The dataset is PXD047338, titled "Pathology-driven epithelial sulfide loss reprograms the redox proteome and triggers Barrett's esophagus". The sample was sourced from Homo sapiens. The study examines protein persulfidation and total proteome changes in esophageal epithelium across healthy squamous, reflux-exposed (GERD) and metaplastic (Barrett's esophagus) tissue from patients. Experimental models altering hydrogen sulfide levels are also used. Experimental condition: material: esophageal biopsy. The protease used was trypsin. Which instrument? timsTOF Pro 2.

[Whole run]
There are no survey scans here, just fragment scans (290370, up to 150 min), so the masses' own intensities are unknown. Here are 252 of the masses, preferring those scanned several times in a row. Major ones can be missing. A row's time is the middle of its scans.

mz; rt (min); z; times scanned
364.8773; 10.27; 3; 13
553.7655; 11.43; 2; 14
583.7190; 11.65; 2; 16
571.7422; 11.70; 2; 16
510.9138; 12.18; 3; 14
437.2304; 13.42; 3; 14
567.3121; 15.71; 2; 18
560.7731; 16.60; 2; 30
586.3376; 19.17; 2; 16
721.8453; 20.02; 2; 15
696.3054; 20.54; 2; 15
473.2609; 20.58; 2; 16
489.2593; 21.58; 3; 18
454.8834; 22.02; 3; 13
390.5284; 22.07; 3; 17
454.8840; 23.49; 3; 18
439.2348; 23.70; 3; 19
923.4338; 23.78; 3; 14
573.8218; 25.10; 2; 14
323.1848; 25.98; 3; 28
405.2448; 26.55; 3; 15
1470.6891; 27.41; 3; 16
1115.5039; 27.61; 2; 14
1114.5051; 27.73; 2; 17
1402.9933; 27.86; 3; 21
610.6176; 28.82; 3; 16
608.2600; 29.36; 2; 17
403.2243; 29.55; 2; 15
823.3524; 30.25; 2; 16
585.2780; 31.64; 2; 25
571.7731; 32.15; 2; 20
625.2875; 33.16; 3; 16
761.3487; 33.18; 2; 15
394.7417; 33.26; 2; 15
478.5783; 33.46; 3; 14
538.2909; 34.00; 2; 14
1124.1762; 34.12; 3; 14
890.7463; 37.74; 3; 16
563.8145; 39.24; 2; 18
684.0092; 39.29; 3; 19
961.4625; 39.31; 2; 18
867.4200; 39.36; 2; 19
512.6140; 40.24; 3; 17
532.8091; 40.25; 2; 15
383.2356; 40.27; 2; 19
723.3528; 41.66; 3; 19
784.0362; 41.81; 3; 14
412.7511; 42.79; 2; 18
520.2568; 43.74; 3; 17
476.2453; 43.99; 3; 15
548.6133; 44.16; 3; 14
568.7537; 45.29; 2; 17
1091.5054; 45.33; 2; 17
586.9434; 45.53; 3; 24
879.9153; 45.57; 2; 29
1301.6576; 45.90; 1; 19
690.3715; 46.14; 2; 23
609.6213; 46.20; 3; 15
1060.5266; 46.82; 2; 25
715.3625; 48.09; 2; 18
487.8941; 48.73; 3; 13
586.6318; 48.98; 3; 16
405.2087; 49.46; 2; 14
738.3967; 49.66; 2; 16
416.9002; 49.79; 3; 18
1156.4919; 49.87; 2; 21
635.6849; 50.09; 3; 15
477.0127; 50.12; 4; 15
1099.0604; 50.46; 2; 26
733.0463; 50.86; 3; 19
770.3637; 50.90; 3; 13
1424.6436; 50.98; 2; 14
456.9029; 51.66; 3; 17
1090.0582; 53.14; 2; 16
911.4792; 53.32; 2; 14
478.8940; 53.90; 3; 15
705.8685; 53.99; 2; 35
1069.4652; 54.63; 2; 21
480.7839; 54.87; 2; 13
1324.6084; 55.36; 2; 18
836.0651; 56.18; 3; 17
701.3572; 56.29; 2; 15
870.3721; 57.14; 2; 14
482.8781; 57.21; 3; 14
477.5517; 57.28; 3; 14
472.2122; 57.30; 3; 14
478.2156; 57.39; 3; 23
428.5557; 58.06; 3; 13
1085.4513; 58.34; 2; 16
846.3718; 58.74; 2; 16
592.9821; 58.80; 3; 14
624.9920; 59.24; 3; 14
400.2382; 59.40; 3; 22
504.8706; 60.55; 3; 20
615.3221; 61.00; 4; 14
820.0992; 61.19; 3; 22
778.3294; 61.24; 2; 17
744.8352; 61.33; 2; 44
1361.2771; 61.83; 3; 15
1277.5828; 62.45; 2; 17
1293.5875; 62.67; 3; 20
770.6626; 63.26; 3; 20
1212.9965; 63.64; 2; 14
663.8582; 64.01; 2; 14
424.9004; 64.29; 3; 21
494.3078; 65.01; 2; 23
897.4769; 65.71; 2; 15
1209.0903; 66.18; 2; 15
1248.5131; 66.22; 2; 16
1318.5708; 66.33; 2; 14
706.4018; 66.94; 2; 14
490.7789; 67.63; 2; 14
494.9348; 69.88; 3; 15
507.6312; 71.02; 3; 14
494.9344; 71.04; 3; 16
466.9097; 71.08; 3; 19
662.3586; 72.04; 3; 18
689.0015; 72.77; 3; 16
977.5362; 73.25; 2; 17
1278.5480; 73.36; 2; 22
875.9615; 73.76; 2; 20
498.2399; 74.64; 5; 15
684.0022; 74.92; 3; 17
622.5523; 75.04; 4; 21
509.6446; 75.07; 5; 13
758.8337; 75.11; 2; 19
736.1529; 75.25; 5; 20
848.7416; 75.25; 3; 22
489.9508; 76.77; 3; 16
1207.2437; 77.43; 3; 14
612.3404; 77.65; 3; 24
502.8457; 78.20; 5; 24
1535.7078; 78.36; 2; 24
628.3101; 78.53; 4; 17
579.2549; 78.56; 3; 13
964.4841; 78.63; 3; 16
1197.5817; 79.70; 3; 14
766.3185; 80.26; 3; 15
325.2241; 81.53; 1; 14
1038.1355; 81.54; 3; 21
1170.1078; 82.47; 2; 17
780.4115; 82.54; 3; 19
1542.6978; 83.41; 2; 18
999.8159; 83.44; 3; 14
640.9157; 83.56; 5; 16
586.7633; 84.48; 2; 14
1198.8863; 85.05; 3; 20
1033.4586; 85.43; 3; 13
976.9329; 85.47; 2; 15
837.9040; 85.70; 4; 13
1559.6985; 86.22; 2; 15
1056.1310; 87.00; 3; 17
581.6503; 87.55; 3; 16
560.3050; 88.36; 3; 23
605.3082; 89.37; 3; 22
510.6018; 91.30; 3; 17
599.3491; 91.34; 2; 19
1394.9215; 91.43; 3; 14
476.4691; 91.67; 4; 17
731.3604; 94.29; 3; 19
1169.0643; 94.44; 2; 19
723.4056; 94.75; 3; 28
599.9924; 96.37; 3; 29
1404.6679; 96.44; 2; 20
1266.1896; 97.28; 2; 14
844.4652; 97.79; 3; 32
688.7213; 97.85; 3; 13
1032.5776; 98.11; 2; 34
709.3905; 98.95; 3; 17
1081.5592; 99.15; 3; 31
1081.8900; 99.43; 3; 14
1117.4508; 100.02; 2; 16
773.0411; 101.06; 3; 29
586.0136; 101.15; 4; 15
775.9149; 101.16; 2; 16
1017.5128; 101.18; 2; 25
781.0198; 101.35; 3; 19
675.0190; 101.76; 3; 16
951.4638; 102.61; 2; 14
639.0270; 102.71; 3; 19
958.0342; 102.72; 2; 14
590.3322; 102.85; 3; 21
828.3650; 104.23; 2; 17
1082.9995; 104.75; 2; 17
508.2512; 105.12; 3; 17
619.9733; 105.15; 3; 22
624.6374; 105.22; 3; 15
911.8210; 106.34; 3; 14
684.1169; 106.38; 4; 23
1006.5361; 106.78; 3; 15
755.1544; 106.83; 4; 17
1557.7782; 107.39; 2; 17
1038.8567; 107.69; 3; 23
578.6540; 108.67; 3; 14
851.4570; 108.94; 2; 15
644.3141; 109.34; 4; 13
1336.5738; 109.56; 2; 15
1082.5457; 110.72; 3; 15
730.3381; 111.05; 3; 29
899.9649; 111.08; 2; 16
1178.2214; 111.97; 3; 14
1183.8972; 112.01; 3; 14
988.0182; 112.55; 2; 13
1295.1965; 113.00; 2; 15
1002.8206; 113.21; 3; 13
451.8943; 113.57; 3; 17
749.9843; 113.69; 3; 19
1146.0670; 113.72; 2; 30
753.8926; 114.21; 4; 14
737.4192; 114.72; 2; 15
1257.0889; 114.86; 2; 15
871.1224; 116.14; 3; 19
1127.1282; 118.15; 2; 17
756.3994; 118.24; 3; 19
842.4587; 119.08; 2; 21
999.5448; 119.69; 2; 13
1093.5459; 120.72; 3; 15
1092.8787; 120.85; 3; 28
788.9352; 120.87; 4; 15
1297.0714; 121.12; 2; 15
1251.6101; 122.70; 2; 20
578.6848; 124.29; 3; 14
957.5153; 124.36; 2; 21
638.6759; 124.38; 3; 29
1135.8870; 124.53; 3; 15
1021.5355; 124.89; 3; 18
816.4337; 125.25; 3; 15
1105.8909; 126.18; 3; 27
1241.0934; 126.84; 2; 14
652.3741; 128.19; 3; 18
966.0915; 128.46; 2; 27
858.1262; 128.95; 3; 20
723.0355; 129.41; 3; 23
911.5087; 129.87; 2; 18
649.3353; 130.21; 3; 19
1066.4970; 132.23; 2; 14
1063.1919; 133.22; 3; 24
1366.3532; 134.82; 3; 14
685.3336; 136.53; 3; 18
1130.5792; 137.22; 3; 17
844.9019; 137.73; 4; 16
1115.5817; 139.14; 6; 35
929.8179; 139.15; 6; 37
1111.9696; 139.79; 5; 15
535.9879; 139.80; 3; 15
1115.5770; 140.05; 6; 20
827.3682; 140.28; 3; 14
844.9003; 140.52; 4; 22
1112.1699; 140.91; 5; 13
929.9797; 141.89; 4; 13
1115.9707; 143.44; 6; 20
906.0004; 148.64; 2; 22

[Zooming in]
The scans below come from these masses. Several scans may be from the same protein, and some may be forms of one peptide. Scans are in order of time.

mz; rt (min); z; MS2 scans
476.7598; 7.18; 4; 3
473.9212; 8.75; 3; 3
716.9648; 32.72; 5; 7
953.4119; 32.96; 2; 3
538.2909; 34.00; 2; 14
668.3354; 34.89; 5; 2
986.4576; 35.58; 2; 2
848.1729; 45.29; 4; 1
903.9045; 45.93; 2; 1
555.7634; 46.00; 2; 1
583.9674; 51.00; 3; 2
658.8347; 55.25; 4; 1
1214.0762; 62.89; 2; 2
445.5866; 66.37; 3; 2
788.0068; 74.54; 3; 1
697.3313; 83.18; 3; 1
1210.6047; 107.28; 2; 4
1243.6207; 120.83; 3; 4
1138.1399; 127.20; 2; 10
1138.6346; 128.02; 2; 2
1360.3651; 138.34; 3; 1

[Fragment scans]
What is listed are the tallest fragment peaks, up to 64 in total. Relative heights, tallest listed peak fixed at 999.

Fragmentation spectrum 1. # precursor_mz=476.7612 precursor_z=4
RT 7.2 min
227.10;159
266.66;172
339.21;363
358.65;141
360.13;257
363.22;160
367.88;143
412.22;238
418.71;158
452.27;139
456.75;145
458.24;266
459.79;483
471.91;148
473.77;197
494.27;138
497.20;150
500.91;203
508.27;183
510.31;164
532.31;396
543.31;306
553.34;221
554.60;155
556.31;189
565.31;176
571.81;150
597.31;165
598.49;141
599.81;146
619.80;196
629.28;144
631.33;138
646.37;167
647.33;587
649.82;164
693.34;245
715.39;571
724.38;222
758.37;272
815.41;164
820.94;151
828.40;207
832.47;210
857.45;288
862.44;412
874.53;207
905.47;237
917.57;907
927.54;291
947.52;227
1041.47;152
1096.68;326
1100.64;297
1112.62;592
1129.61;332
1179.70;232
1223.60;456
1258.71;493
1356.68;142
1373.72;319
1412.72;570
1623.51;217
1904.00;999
Call: RRPRPPNAPSQDGKEAK
Confidence: 90%
Identified fragments: [(266.66, "y5++"), (458.24, "b12+++"), (532.31, "y5"), (556.31, "b10-H2O++"), (565.31, "b10++"), (647.33, "y6"), (715.39, "b13++"), (758.37, "y7-NH3"), (862.44, "y8"), (927.54, "b8-H2O"), (1112.62, "b10-NH3"), (1129.61, "b10"), (1223.60, "y12-H2O"), (1412.72, "b13-NH3"), (1904.00, "precursor")]

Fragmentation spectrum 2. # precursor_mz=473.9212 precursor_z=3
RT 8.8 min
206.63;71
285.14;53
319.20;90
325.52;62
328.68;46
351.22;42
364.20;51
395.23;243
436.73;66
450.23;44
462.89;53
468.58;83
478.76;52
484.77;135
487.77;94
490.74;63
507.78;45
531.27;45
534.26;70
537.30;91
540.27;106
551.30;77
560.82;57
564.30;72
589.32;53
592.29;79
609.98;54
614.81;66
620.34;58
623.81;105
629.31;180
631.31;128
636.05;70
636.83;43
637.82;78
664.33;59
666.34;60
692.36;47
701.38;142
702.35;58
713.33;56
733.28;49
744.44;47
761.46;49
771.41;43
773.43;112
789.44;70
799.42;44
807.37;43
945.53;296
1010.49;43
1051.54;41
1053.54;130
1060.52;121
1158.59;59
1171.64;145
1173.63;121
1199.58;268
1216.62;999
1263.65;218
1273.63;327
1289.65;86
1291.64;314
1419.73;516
Call: RPRPPNAPSQDGK
Confidence: 99%
Identified fragments: [(395.23, "b7++"), (478.76, "b9-NH3++"), (534.26, "y5"), (551.30, "b10++"), (623.81, "y12-NH3++"), (631.31, "y6"), (701.38, "b6-NH3"), (702.35, "y7"), (761.46, "a7"), (789.44, "b7"), (1010.49, "y10"), (1199.58, "b11-NH3"), (1216.62, "b11"), (1263.65, "y12"), (1273.63, "b12")]

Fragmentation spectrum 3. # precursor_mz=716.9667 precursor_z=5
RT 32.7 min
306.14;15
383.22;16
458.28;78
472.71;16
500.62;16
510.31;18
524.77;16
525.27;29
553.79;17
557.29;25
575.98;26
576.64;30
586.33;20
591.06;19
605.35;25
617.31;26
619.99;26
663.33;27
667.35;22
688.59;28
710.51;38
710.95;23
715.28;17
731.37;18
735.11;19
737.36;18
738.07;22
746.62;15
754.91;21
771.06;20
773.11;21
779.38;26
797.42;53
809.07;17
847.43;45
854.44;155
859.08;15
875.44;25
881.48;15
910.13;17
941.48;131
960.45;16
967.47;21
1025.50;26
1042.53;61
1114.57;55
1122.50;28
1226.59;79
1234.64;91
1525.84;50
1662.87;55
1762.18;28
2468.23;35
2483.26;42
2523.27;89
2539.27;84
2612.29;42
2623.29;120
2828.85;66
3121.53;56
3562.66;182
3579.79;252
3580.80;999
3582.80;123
Call: SRGPPRPRPAPAVGEAEDKENQQATSGPNQPSVR
Confidence: 90%
Identified fragments: [(458.28, "y4"), (557.29, "y11++"), (575.98, "b17+++"), (586.33, "y5"), (754.91, "b15-NH3++"), (797.42, "y7"), (854.44, "y8"), (941.48, "y9"), (1025.50, "y10-NH3"), (1042.53, "y10"), (1234.64, "b23++"), (1525.84, "b15"), (2468.23, "b23"), (2539.27, "b24"), (2623.29, "b25-NH3"), (3580.80, "precursor")]

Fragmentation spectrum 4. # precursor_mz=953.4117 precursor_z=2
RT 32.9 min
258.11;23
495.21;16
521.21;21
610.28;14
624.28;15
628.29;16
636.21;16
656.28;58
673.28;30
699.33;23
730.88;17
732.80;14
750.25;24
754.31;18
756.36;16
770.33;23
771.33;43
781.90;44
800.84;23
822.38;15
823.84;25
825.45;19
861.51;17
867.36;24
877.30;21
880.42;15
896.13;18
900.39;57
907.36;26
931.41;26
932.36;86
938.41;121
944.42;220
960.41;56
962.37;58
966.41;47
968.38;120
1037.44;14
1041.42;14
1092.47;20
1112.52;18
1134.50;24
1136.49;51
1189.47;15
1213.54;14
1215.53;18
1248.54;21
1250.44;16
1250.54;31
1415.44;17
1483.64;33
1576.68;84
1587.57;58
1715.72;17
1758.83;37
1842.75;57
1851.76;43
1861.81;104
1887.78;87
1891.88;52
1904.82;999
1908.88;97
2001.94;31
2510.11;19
Call: AGEAPTENPAPPTQQSSAE with an aluminium ion in place of three protons (+23.958 Da) (unlocalised)
Confidence: 40%
Identified fragments: [(258.11, "b3"), (628.29, "a7"), (656.28, "b7"), (770.33, "b8"), (938.41, "b10"), (968.38, "y9")]

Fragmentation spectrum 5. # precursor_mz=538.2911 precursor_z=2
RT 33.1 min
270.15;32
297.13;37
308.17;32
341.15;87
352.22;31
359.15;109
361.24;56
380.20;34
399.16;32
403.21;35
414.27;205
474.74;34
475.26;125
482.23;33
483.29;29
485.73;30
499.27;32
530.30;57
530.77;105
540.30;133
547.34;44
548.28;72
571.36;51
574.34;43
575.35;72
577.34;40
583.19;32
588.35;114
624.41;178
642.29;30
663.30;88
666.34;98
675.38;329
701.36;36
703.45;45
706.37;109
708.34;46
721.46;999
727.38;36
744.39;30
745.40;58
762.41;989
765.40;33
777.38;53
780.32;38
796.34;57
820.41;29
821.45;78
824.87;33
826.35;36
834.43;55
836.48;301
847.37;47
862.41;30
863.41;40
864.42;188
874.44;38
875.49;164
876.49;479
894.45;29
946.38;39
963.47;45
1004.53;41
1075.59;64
Call: AELSSLQTAR
Confidence: 99%
Identified fragments: [(475.26, "y4"), (588.35, "y5"), (675.38, "y6"), (744.39, "y7-H2O"), (762.41, "y7"), (875.49, "y8"), (1004.53, "y9")]

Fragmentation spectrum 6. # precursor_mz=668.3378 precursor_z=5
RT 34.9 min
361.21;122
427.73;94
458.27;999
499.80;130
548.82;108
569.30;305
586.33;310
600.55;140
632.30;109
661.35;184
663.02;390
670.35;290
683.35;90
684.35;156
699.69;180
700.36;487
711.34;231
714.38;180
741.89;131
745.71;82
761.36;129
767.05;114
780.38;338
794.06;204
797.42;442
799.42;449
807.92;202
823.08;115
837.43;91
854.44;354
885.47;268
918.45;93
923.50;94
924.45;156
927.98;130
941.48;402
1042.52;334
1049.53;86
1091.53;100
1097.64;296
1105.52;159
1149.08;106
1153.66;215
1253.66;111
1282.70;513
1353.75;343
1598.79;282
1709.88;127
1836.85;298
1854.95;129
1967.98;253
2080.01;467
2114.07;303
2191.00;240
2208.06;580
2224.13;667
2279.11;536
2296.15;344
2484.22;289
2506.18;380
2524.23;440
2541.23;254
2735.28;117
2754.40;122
Relative to scan 3, the neutral mass is about 243.14 Da lighter. Shared peaks include that scan's y4, y5, y7, y8, y9 and y10. Moved by the same mass: scan 3's b15 to 1282.70 (b13 here), b24 to 2296.15 (b22 here).
Call: GPPRPRPAPAVGEAEDKENQQATSGPNQPSVR
Confidence: 99%
Identified fragments: [(361.21, "y3"), (427.73, "y8++"), (458.27, "y4"), (548.82, "b11++"), (569.30, "y5-NH3"), (586.33, "y5"), (683.35, "y6-NH3"), (699.69, "b20+++"), (700.36, "y6"), (741.89, "b15++"), (797.42, "y7"), (799.42, "b16++"), (837.43, "y8-NH3"), (854.44, "y8"), (924.45, "y9-NH3"), (927.98, "b18++"), (941.48, "y9"), (1042.52, "y10"), (1153.66, "b12"), (1282.70, "b13"), (1353.75, "b14"), (1854.95, "b18"), (2080.01, "b20-NH3"), (2208.06, "b21-NH3"), (2279.11, "b22-NH3"), (2296.15, "b22"), (2484.22, "b24"), (2524.23, "b25-NH3"), (2541.23, "b25"), (2735.28, "b27-NH3")]

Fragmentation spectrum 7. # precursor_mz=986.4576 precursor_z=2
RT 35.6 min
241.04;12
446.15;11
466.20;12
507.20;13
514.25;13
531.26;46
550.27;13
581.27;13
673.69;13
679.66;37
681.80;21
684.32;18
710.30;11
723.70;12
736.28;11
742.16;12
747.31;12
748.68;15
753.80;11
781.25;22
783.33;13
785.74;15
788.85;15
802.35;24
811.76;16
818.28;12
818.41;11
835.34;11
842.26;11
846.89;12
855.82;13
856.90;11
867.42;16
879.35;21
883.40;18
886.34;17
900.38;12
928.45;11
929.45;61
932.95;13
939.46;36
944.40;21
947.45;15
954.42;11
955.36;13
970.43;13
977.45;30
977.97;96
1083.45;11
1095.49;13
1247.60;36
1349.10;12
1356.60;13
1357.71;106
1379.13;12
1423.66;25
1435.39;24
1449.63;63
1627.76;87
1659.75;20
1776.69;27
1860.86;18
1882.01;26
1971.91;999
Call: GPSAGGGPGSGTSPQVEW[+15.9949]TAR
Confidence: 35%
Identified fragments: [(466.20, "b7-H2O"), (531.26, "y4-H2O"), (581.27, "b8"), (856.90, "y18-H2O++"), (883.40, "b12"), (970.43, "b13"), (977.45, "precursor-H2O++"), (1247.60, "y11"), (1423.66, "b17"), (1659.75, "y17"), (1971.91, "precursor")]

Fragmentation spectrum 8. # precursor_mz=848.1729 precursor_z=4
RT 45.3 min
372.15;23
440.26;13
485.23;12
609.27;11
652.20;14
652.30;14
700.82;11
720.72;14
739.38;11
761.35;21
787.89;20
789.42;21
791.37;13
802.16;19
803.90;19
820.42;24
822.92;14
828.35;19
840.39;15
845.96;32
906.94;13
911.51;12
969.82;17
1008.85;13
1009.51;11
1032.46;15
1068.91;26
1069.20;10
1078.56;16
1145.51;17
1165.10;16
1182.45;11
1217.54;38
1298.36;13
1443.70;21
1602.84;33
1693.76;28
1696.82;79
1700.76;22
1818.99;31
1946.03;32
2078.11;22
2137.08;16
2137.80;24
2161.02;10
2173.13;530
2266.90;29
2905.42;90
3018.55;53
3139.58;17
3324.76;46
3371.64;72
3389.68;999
Call: NAGEIGEM[+15.9949]KDGVPEGAQLQGPVHRNPTYRPR
Confidence: 60%
Identified fragments: [(372.15, "b4"), (485.23, "b5"), (609.27, "b12++"), (789.42, "y13++"), (845.96, "y14++"), (1078.56, "y19-NH3++"), (1165.10, "y21++"), (1217.54, "b12"), (1818.99, "y15"), (2173.13, "y19"), (2905.42, "y26"), (3018.55, "y27")]

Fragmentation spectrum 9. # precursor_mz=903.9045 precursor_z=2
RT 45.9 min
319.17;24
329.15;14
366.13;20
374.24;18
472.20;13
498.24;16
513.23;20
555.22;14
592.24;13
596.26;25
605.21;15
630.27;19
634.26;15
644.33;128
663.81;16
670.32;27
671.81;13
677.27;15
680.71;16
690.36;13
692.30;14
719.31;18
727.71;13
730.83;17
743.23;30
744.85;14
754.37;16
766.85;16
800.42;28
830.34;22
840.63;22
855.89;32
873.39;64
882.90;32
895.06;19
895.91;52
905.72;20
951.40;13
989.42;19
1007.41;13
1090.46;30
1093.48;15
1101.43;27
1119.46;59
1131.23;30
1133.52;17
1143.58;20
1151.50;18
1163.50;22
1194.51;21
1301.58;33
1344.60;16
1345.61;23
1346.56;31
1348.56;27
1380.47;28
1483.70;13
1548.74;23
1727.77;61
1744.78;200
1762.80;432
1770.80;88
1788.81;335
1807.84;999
Call: GAEAANVTGPDGVPVEGSR with an aluminium ion in place of three protons (+23.958 Da); the site is not settled
Confidence: 40%
Identified fragments: [(319.17, "y3"), (329.15, "b4"), (596.26, "b7-NH3"), (644.33, "y6"), (730.83, "y15-H2O++"), (766.85, "y16-NH3++"), (800.42, "y8"), (1007.41, "b11"), (1093.48, "y11"), (1163.50, "b13"), (1194.51, "y12")]

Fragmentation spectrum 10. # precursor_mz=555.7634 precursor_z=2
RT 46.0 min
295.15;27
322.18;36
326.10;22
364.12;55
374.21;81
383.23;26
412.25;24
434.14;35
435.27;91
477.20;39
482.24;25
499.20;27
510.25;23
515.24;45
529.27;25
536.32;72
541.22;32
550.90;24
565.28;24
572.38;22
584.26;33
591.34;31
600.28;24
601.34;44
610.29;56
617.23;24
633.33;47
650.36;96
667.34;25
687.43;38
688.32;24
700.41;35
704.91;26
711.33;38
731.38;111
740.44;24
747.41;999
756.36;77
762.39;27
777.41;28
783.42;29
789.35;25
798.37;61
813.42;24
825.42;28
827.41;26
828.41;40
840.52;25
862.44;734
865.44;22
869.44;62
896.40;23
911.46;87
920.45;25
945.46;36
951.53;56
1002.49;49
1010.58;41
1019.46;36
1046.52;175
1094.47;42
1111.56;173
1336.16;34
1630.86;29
Call: TM[+15.9949]DPNTLFR
Confidence: 99%
Identified fragments: [(322.18, "y2"), (364.12, "b3"), (374.21, "y6++"), (435.27, "y3"), (536.32, "y4"), (633.33, "y5-NH3"), (650.36, "y5"), (747.41, "y6"), (789.35, "b7"), (862.44, "y7")]

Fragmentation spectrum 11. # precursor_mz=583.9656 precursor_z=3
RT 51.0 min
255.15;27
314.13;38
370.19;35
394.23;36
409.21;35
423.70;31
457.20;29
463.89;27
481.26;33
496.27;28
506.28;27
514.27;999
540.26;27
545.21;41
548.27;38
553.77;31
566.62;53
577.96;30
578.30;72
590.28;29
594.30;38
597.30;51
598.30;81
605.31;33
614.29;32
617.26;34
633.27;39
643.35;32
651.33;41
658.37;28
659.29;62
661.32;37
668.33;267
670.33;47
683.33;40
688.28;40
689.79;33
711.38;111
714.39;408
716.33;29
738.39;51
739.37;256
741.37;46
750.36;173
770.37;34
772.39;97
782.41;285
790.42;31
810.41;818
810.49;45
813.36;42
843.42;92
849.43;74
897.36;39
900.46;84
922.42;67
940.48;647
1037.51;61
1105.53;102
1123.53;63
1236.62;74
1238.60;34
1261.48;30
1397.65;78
Call: DRLPDAAAPESLPGQGR
Confidence: 99%
Identified fragments: [(314.13, "int. PES"), (370.19, "b7++"), (514.27, "y5"), (577.96, "precursor-H2O+++"), (597.30, "b5"), (668.33, "b6"), (683.33, "y14++"), (711.38, "a7"), (714.39, "y7"), (739.37, "b7"), (782.41, "a8"), (810.41, "b8"), (843.42, "y8"), (940.48, "y9"), (1105.53, "b11-H2O"), (1123.53, "b11"), (1236.62, "b12")]

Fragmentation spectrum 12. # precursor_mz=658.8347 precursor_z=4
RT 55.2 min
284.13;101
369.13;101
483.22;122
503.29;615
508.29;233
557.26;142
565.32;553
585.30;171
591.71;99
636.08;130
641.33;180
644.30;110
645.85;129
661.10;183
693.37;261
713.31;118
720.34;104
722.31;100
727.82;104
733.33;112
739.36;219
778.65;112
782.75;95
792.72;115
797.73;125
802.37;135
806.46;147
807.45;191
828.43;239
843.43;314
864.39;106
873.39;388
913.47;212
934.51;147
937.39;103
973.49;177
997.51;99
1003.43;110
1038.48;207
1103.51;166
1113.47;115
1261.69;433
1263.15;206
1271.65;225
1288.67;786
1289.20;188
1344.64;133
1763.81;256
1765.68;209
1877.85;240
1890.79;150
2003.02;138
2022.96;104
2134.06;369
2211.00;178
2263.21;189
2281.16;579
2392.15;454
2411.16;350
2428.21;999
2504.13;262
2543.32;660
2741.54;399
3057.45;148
Call: IQAGEIGEM[+15.9949]KDGVPEGAQLQGPVHR
Confidence: 90%
Identified fragments: [(483.22, "int. PEGAQ"), (508.29, "y4"), (565.32, "y5"), (693.37, "y6"), (797.73, "y23+++"), (806.46, "y7"), (934.51, "y8"), (973.49, "y18-H2O++"), (1271.65, "y12-NH3"), (1288.67, "y12"), (1344.64, "b13"), (2134.06, "y20")]

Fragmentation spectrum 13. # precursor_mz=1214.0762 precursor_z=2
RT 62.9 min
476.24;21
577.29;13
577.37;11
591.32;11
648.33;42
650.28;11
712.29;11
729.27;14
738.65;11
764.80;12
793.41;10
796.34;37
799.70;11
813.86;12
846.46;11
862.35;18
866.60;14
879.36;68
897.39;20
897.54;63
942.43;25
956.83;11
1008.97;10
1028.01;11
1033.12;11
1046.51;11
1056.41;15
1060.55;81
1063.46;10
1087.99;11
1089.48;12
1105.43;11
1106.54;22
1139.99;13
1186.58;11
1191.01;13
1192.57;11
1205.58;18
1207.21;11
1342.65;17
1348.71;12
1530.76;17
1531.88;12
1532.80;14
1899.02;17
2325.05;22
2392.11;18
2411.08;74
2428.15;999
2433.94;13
Call: ESVTDYTTPSSSLPNTVATNNTK
Confidence: 60%
Identified fragments: [(476.24, "y4"), (577.29, "y5"), (648.33, "y6"), (796.34, "b7"), (879.36, "b8-H2O"), (897.39, "b8"), (1063.46, "b10-H2O"), (1205.58, "precursor-NH3++"), (1530.76, "y15")]

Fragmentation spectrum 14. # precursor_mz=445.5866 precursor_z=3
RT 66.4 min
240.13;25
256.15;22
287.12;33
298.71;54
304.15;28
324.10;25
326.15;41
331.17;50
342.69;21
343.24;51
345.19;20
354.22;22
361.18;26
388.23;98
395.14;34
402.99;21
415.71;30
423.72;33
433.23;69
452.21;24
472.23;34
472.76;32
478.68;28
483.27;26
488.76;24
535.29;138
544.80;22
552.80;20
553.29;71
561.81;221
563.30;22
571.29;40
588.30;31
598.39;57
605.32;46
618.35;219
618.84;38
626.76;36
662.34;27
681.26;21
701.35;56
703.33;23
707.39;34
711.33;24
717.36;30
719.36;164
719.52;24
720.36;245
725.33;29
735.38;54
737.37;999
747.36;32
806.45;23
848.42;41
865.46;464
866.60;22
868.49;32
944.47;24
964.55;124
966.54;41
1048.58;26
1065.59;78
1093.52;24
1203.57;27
Call: VLGTVKW[+15.9949]FNVR
Confidence: 90%
Identified fragments: [(388.23, "y3"), (433.23, "y6++"), (535.29, "y4"), (552.80, "y9-H2O++"), (553.29, "y9-NH3++"), (561.81, "y9++"), (598.39, "b6"), (618.35, "y10++"), (737.37, "y5"), (865.46, "y6"), (964.55, "y7"), (1048.58, "y8-NH3"), (1065.59, "y8")]

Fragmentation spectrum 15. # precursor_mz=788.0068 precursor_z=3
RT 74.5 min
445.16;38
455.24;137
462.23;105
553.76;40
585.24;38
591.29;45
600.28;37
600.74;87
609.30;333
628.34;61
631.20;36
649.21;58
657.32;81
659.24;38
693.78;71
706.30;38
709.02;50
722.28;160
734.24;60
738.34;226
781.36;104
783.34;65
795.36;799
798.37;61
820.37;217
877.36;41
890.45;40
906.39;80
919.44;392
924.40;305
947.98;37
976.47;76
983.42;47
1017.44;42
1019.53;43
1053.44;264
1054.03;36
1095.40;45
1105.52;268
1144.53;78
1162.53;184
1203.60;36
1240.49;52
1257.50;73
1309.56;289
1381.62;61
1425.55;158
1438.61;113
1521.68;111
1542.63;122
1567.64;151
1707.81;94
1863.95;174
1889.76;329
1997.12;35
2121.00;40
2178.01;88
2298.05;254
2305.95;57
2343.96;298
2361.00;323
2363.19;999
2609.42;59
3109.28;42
Call: AFVHW[+15.9949]YVGEGM[+15.9949]EEGEFSEAR
Confidence: 75%
Identified fragments: [(445.16, "int. EEGE"), (455.24, "b4"), (462.23, "y4"), (591.29, "y5-H2O"), (600.74, "y10++"), (609.30, "y5"), (657.32, "b5"), (693.78, "y12++"), (722.28, "y13++"), (738.34, "y6"), (795.36, "y7"), (820.37, "b6"), (877.36, "b15++"), (906.39, "y8-H2O"), (919.44, "b7"), (924.40, "y8"), (976.47, "b8"), (1053.44, "y9"), (1105.52, "b9"), (1144.53, "b10-H2O"), (1162.53, "b10"), (1240.49, "y11-NH3"), (1257.50, "y11"), (1309.56, "b11"), (1425.55, "y13-H2O"), (1438.61, "b12"), (1542.63, "y14"), (1567.64, "b13"), (1889.76, "y16-H2O")]

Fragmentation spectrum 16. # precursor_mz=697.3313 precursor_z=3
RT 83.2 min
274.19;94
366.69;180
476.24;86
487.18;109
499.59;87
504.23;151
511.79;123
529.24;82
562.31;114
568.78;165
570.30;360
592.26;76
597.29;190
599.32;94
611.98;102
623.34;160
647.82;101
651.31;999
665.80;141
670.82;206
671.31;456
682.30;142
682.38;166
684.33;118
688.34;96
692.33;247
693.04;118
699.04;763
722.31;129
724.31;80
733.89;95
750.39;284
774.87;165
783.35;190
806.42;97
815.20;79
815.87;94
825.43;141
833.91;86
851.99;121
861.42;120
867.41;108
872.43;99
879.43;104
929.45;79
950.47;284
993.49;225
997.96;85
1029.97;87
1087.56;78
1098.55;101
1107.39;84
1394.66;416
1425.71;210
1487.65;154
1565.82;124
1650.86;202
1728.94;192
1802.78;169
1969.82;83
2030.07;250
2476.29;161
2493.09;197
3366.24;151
Call: DAQQVEPEGQEKPSPATVR + an aluminium ion in place of three protons (+23.958 Da) (site open)
Confidence: 35%
Identified fragments: [(274.19, "y2"), (568.78, "y10++"), (597.29, "y11++"), (671.31, "b6"), (682.30, "b12++"), (722.31, "b13-NH3++"), (774.87, "y14++"), (815.87, "y15-NH3++"), (879.43, "y16-H2O++")]

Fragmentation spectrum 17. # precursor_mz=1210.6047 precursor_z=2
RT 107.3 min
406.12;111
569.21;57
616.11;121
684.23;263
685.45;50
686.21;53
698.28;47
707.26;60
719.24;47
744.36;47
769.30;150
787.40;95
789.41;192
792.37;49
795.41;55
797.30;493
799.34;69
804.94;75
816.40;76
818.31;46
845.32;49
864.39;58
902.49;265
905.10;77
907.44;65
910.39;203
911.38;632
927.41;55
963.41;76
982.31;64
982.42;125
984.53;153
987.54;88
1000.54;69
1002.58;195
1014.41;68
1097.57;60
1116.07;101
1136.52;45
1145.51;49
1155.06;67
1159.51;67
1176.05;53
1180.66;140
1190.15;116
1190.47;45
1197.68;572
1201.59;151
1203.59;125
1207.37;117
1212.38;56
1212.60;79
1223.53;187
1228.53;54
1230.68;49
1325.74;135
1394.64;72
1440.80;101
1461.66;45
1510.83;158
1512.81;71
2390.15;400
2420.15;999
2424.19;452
Call: [+42.0106]-M[+15.9949]ESYDIIANQPVVIDNGSGVIK
Confidence: 90%
Identified fragments: [(406.12, "b3"), (684.23, "b5"), (789.41, "y8"), (797.30, "b6"), (902.49, "y9"), (910.39, "b7"), (963.41, "b8-H2O"), (984.53, "y10-NH3"), (1116.07, "y21++"), (1180.66, "y12-NH3"), (1197.68, "y12"), (1201.59, "precursor-H2O++"), (1223.53, "b10"), (1325.74, "y13"), (1510.83, "y15")]

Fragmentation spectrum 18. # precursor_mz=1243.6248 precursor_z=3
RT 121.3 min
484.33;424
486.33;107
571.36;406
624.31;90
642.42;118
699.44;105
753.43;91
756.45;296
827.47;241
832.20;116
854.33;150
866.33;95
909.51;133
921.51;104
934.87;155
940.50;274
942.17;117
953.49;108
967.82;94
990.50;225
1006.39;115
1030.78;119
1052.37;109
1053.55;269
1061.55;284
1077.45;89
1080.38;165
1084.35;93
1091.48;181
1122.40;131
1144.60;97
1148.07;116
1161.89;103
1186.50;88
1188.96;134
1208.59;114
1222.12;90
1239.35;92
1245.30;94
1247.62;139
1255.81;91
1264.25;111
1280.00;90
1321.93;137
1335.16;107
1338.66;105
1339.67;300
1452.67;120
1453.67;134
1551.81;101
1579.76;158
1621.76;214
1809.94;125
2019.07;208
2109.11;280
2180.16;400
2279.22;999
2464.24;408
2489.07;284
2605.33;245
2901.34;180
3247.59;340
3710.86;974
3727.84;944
Call: AQAALQAVNSVQSGNLALAASAAAVDAGM[+15.9949]AM[+31.9898]AGQSPVLR
Confidence: 40%
Identified fragments: [(484.33, "y4"), (571.36, "y5"), (624.31, "y12-H2O++"), (753.43, "b8"), (756.45, "y7"), (827.47, "y8"), (990.50, "y9"), (1053.55, "b11"), (1061.55, "y10"), (1208.59, "y11"), (1222.12, "y26-H2O++"), (1338.66, "y28++"), (1621.76, "y16"), (2019.07, "b22-H2O"), (2464.24, "b27")]

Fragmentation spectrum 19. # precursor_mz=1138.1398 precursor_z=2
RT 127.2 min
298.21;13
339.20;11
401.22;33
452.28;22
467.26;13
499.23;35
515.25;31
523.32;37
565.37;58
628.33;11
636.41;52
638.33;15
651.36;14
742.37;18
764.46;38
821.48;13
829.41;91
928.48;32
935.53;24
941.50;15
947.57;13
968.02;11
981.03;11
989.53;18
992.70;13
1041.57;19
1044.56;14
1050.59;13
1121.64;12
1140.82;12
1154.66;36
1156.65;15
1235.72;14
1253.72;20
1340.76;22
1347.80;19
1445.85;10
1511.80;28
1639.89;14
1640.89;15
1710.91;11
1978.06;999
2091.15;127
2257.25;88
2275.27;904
Call: IAIPGLAGAGNSVLLVSNLNPER
Confidence: 99%
Identified fragments: [(298.21, "b3"), (339.20, "int. AIPG"), (401.22, "y3"), (452.28, "b5"), (467.26, "int. PGLAGA"), (515.25, "y4"), (565.37, "b6"), (628.33, "y5"), (636.41, "b7"), (764.46, "b9"), (821.48, "b10"), (829.41, "y7"), (928.48, "y8"), (935.53, "b11"), (981.03, "y20-NH3++"), (989.53, "y20++"), (1041.57, "y9"), (1121.64, "b13"), (1154.66, "y10"), (1235.72, "y11-H2O"), (1253.72, "y11"), (1340.76, "y12"), (1347.80, "b15"), (1511.80, "y14"), (1639.89, "y16"), (1640.89, "y16 13C"), (1710.91, "y17"), (1978.06, "y20"), (2091.15, "y21"), (2275.27, "precursor")]

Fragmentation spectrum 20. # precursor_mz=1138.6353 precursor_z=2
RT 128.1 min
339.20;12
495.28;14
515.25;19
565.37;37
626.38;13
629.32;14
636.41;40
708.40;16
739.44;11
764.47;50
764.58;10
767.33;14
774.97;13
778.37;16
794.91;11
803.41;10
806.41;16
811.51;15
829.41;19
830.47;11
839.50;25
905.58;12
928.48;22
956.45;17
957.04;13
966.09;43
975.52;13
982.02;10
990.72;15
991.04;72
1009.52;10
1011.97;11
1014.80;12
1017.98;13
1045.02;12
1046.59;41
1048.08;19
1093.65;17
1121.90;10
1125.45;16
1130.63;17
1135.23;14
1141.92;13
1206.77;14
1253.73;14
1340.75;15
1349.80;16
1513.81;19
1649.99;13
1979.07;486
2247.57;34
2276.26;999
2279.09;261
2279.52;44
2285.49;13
Relative to scan 19, the neutral mass is about 0.99 Da heavier. The peaks in common include scan 19's b6, b7, b9, y4, y7, y8, y11 and y12. Moved by the same mass: scan 19's y20 to 1979.07.
Call: IAIPGLAGAGN[+0.9840]SVLLVSNLNPER
Confidence: 85%
Identified fragments: [(339.20, "int. AIPG"), (515.25, "y4"), (565.37, "b6"), (636.41, "b7"), (764.47, "b9"), (829.41, "y7"), (928.48, "y8"), (1046.59, "y21++"), (1253.73, "y11"), (1340.75, "y12"), (1979.07, "y20"), (2276.26, "precursor")]

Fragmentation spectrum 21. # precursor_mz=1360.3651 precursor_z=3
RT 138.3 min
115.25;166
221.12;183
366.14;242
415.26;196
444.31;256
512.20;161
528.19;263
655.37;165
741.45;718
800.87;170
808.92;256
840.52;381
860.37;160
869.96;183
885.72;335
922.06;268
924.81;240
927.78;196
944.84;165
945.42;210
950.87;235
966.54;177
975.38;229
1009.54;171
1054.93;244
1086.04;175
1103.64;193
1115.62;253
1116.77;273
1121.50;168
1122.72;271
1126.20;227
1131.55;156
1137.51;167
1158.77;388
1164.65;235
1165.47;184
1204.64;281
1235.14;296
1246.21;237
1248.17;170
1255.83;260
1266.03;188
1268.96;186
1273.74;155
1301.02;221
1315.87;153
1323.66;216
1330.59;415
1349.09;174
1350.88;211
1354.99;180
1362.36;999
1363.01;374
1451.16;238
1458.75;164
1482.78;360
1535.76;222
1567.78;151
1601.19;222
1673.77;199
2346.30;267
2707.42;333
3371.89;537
Call: no reliable match

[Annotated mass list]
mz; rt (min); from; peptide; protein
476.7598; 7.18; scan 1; RRPRPPNAPSQDGKEAK; YBX3
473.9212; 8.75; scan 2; RPRPPNAPSQDGK; YBX3
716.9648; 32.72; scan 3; SRGPPRPRPAPAVGEAEDKENQQATSGPNQPSVR; YBX3
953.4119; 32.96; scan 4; AGEAPTENPAPPTQQSSAE, carrying an aluminium ion in place of three protons (+23.958 Da) at an undetermined site (only a guess); YBX3, if the peptide is right
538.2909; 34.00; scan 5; AELSSLQTAR; MYH14
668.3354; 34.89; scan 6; GPPRPRPAPAVGEAEDKENQQATSGPNQPSVR; YBX3
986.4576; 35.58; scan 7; GPSAGGGPGSGTSPQVEW[+15.9949]TAR (only a guess); MYH14, if the peptide is right
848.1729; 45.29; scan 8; NAGEIGEM[+15.9949]KDGVPEGAQLQGPVHRNPTYRPR (uncertain); a variant or close relative of YBX3, if the peptide is right
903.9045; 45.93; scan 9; GAEAANVTGPDGVPVEGSR and an aluminium ion in place of three protons (+23.958 Da), position not fixed by the fragments (only a guess); YBX3, if the peptide is right
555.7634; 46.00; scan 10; TM[+15.9949]DPNTLFR; RASAL1
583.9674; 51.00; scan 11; DRLPDAAAPESLPGQGR; SOWAHC
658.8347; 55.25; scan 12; IQAGEIGEM[+15.9949]KDGVPEGAQLQGPVHR; YBX3
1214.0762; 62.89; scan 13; ESVTDYTTPSSSLPNTVATNNTK (uncertain); PRRC2C, if the peptide is right
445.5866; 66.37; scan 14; VLGTVKW[+15.9949]FNVR; YBX3 (or a close relative)
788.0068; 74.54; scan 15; AFVHW[+15.9949]YVGEGM[+15.9949]EEGEFSEAR (uncertain); TUBA1A (or a close relative), if the peptide is right
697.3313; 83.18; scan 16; DAQQVEPEGQEKPSPATVR with an aluminium ion in place of three protons (+23.958 Da) (unlocalised) (only a guess); PRRC2C, if the peptide is right
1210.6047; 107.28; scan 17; [+42.0106]-M[+15.9949]ESYDIIANQPVVIDNGSGVIK; ACTR1B
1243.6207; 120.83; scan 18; AQAALQAVNSVQSGNLALAASAAAVDAGM[+15.9949]AM[+31.9898]AGQSPVLR (only a guess); PTBP1, if the peptide is right
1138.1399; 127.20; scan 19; IAIPGLAGAGNSVLLVSNLNPER; PTBP1
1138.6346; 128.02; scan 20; IAIPGLAGAGN[+0.9840]SVLLVSNLNPER; PTBP1
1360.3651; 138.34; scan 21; unlabelled; -

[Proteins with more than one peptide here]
- Scans 1, 2, 3, 6, 12 and 14: 6 peptides of Y-box-binding protein 3 (YBX3, P16989). These scans cover residues 91-101, 259-283, 293-326 and 337-353 of its 372 residues. 1 of the peptides could also come from a close relative. Scans 4, 8 and 9 may belong here too.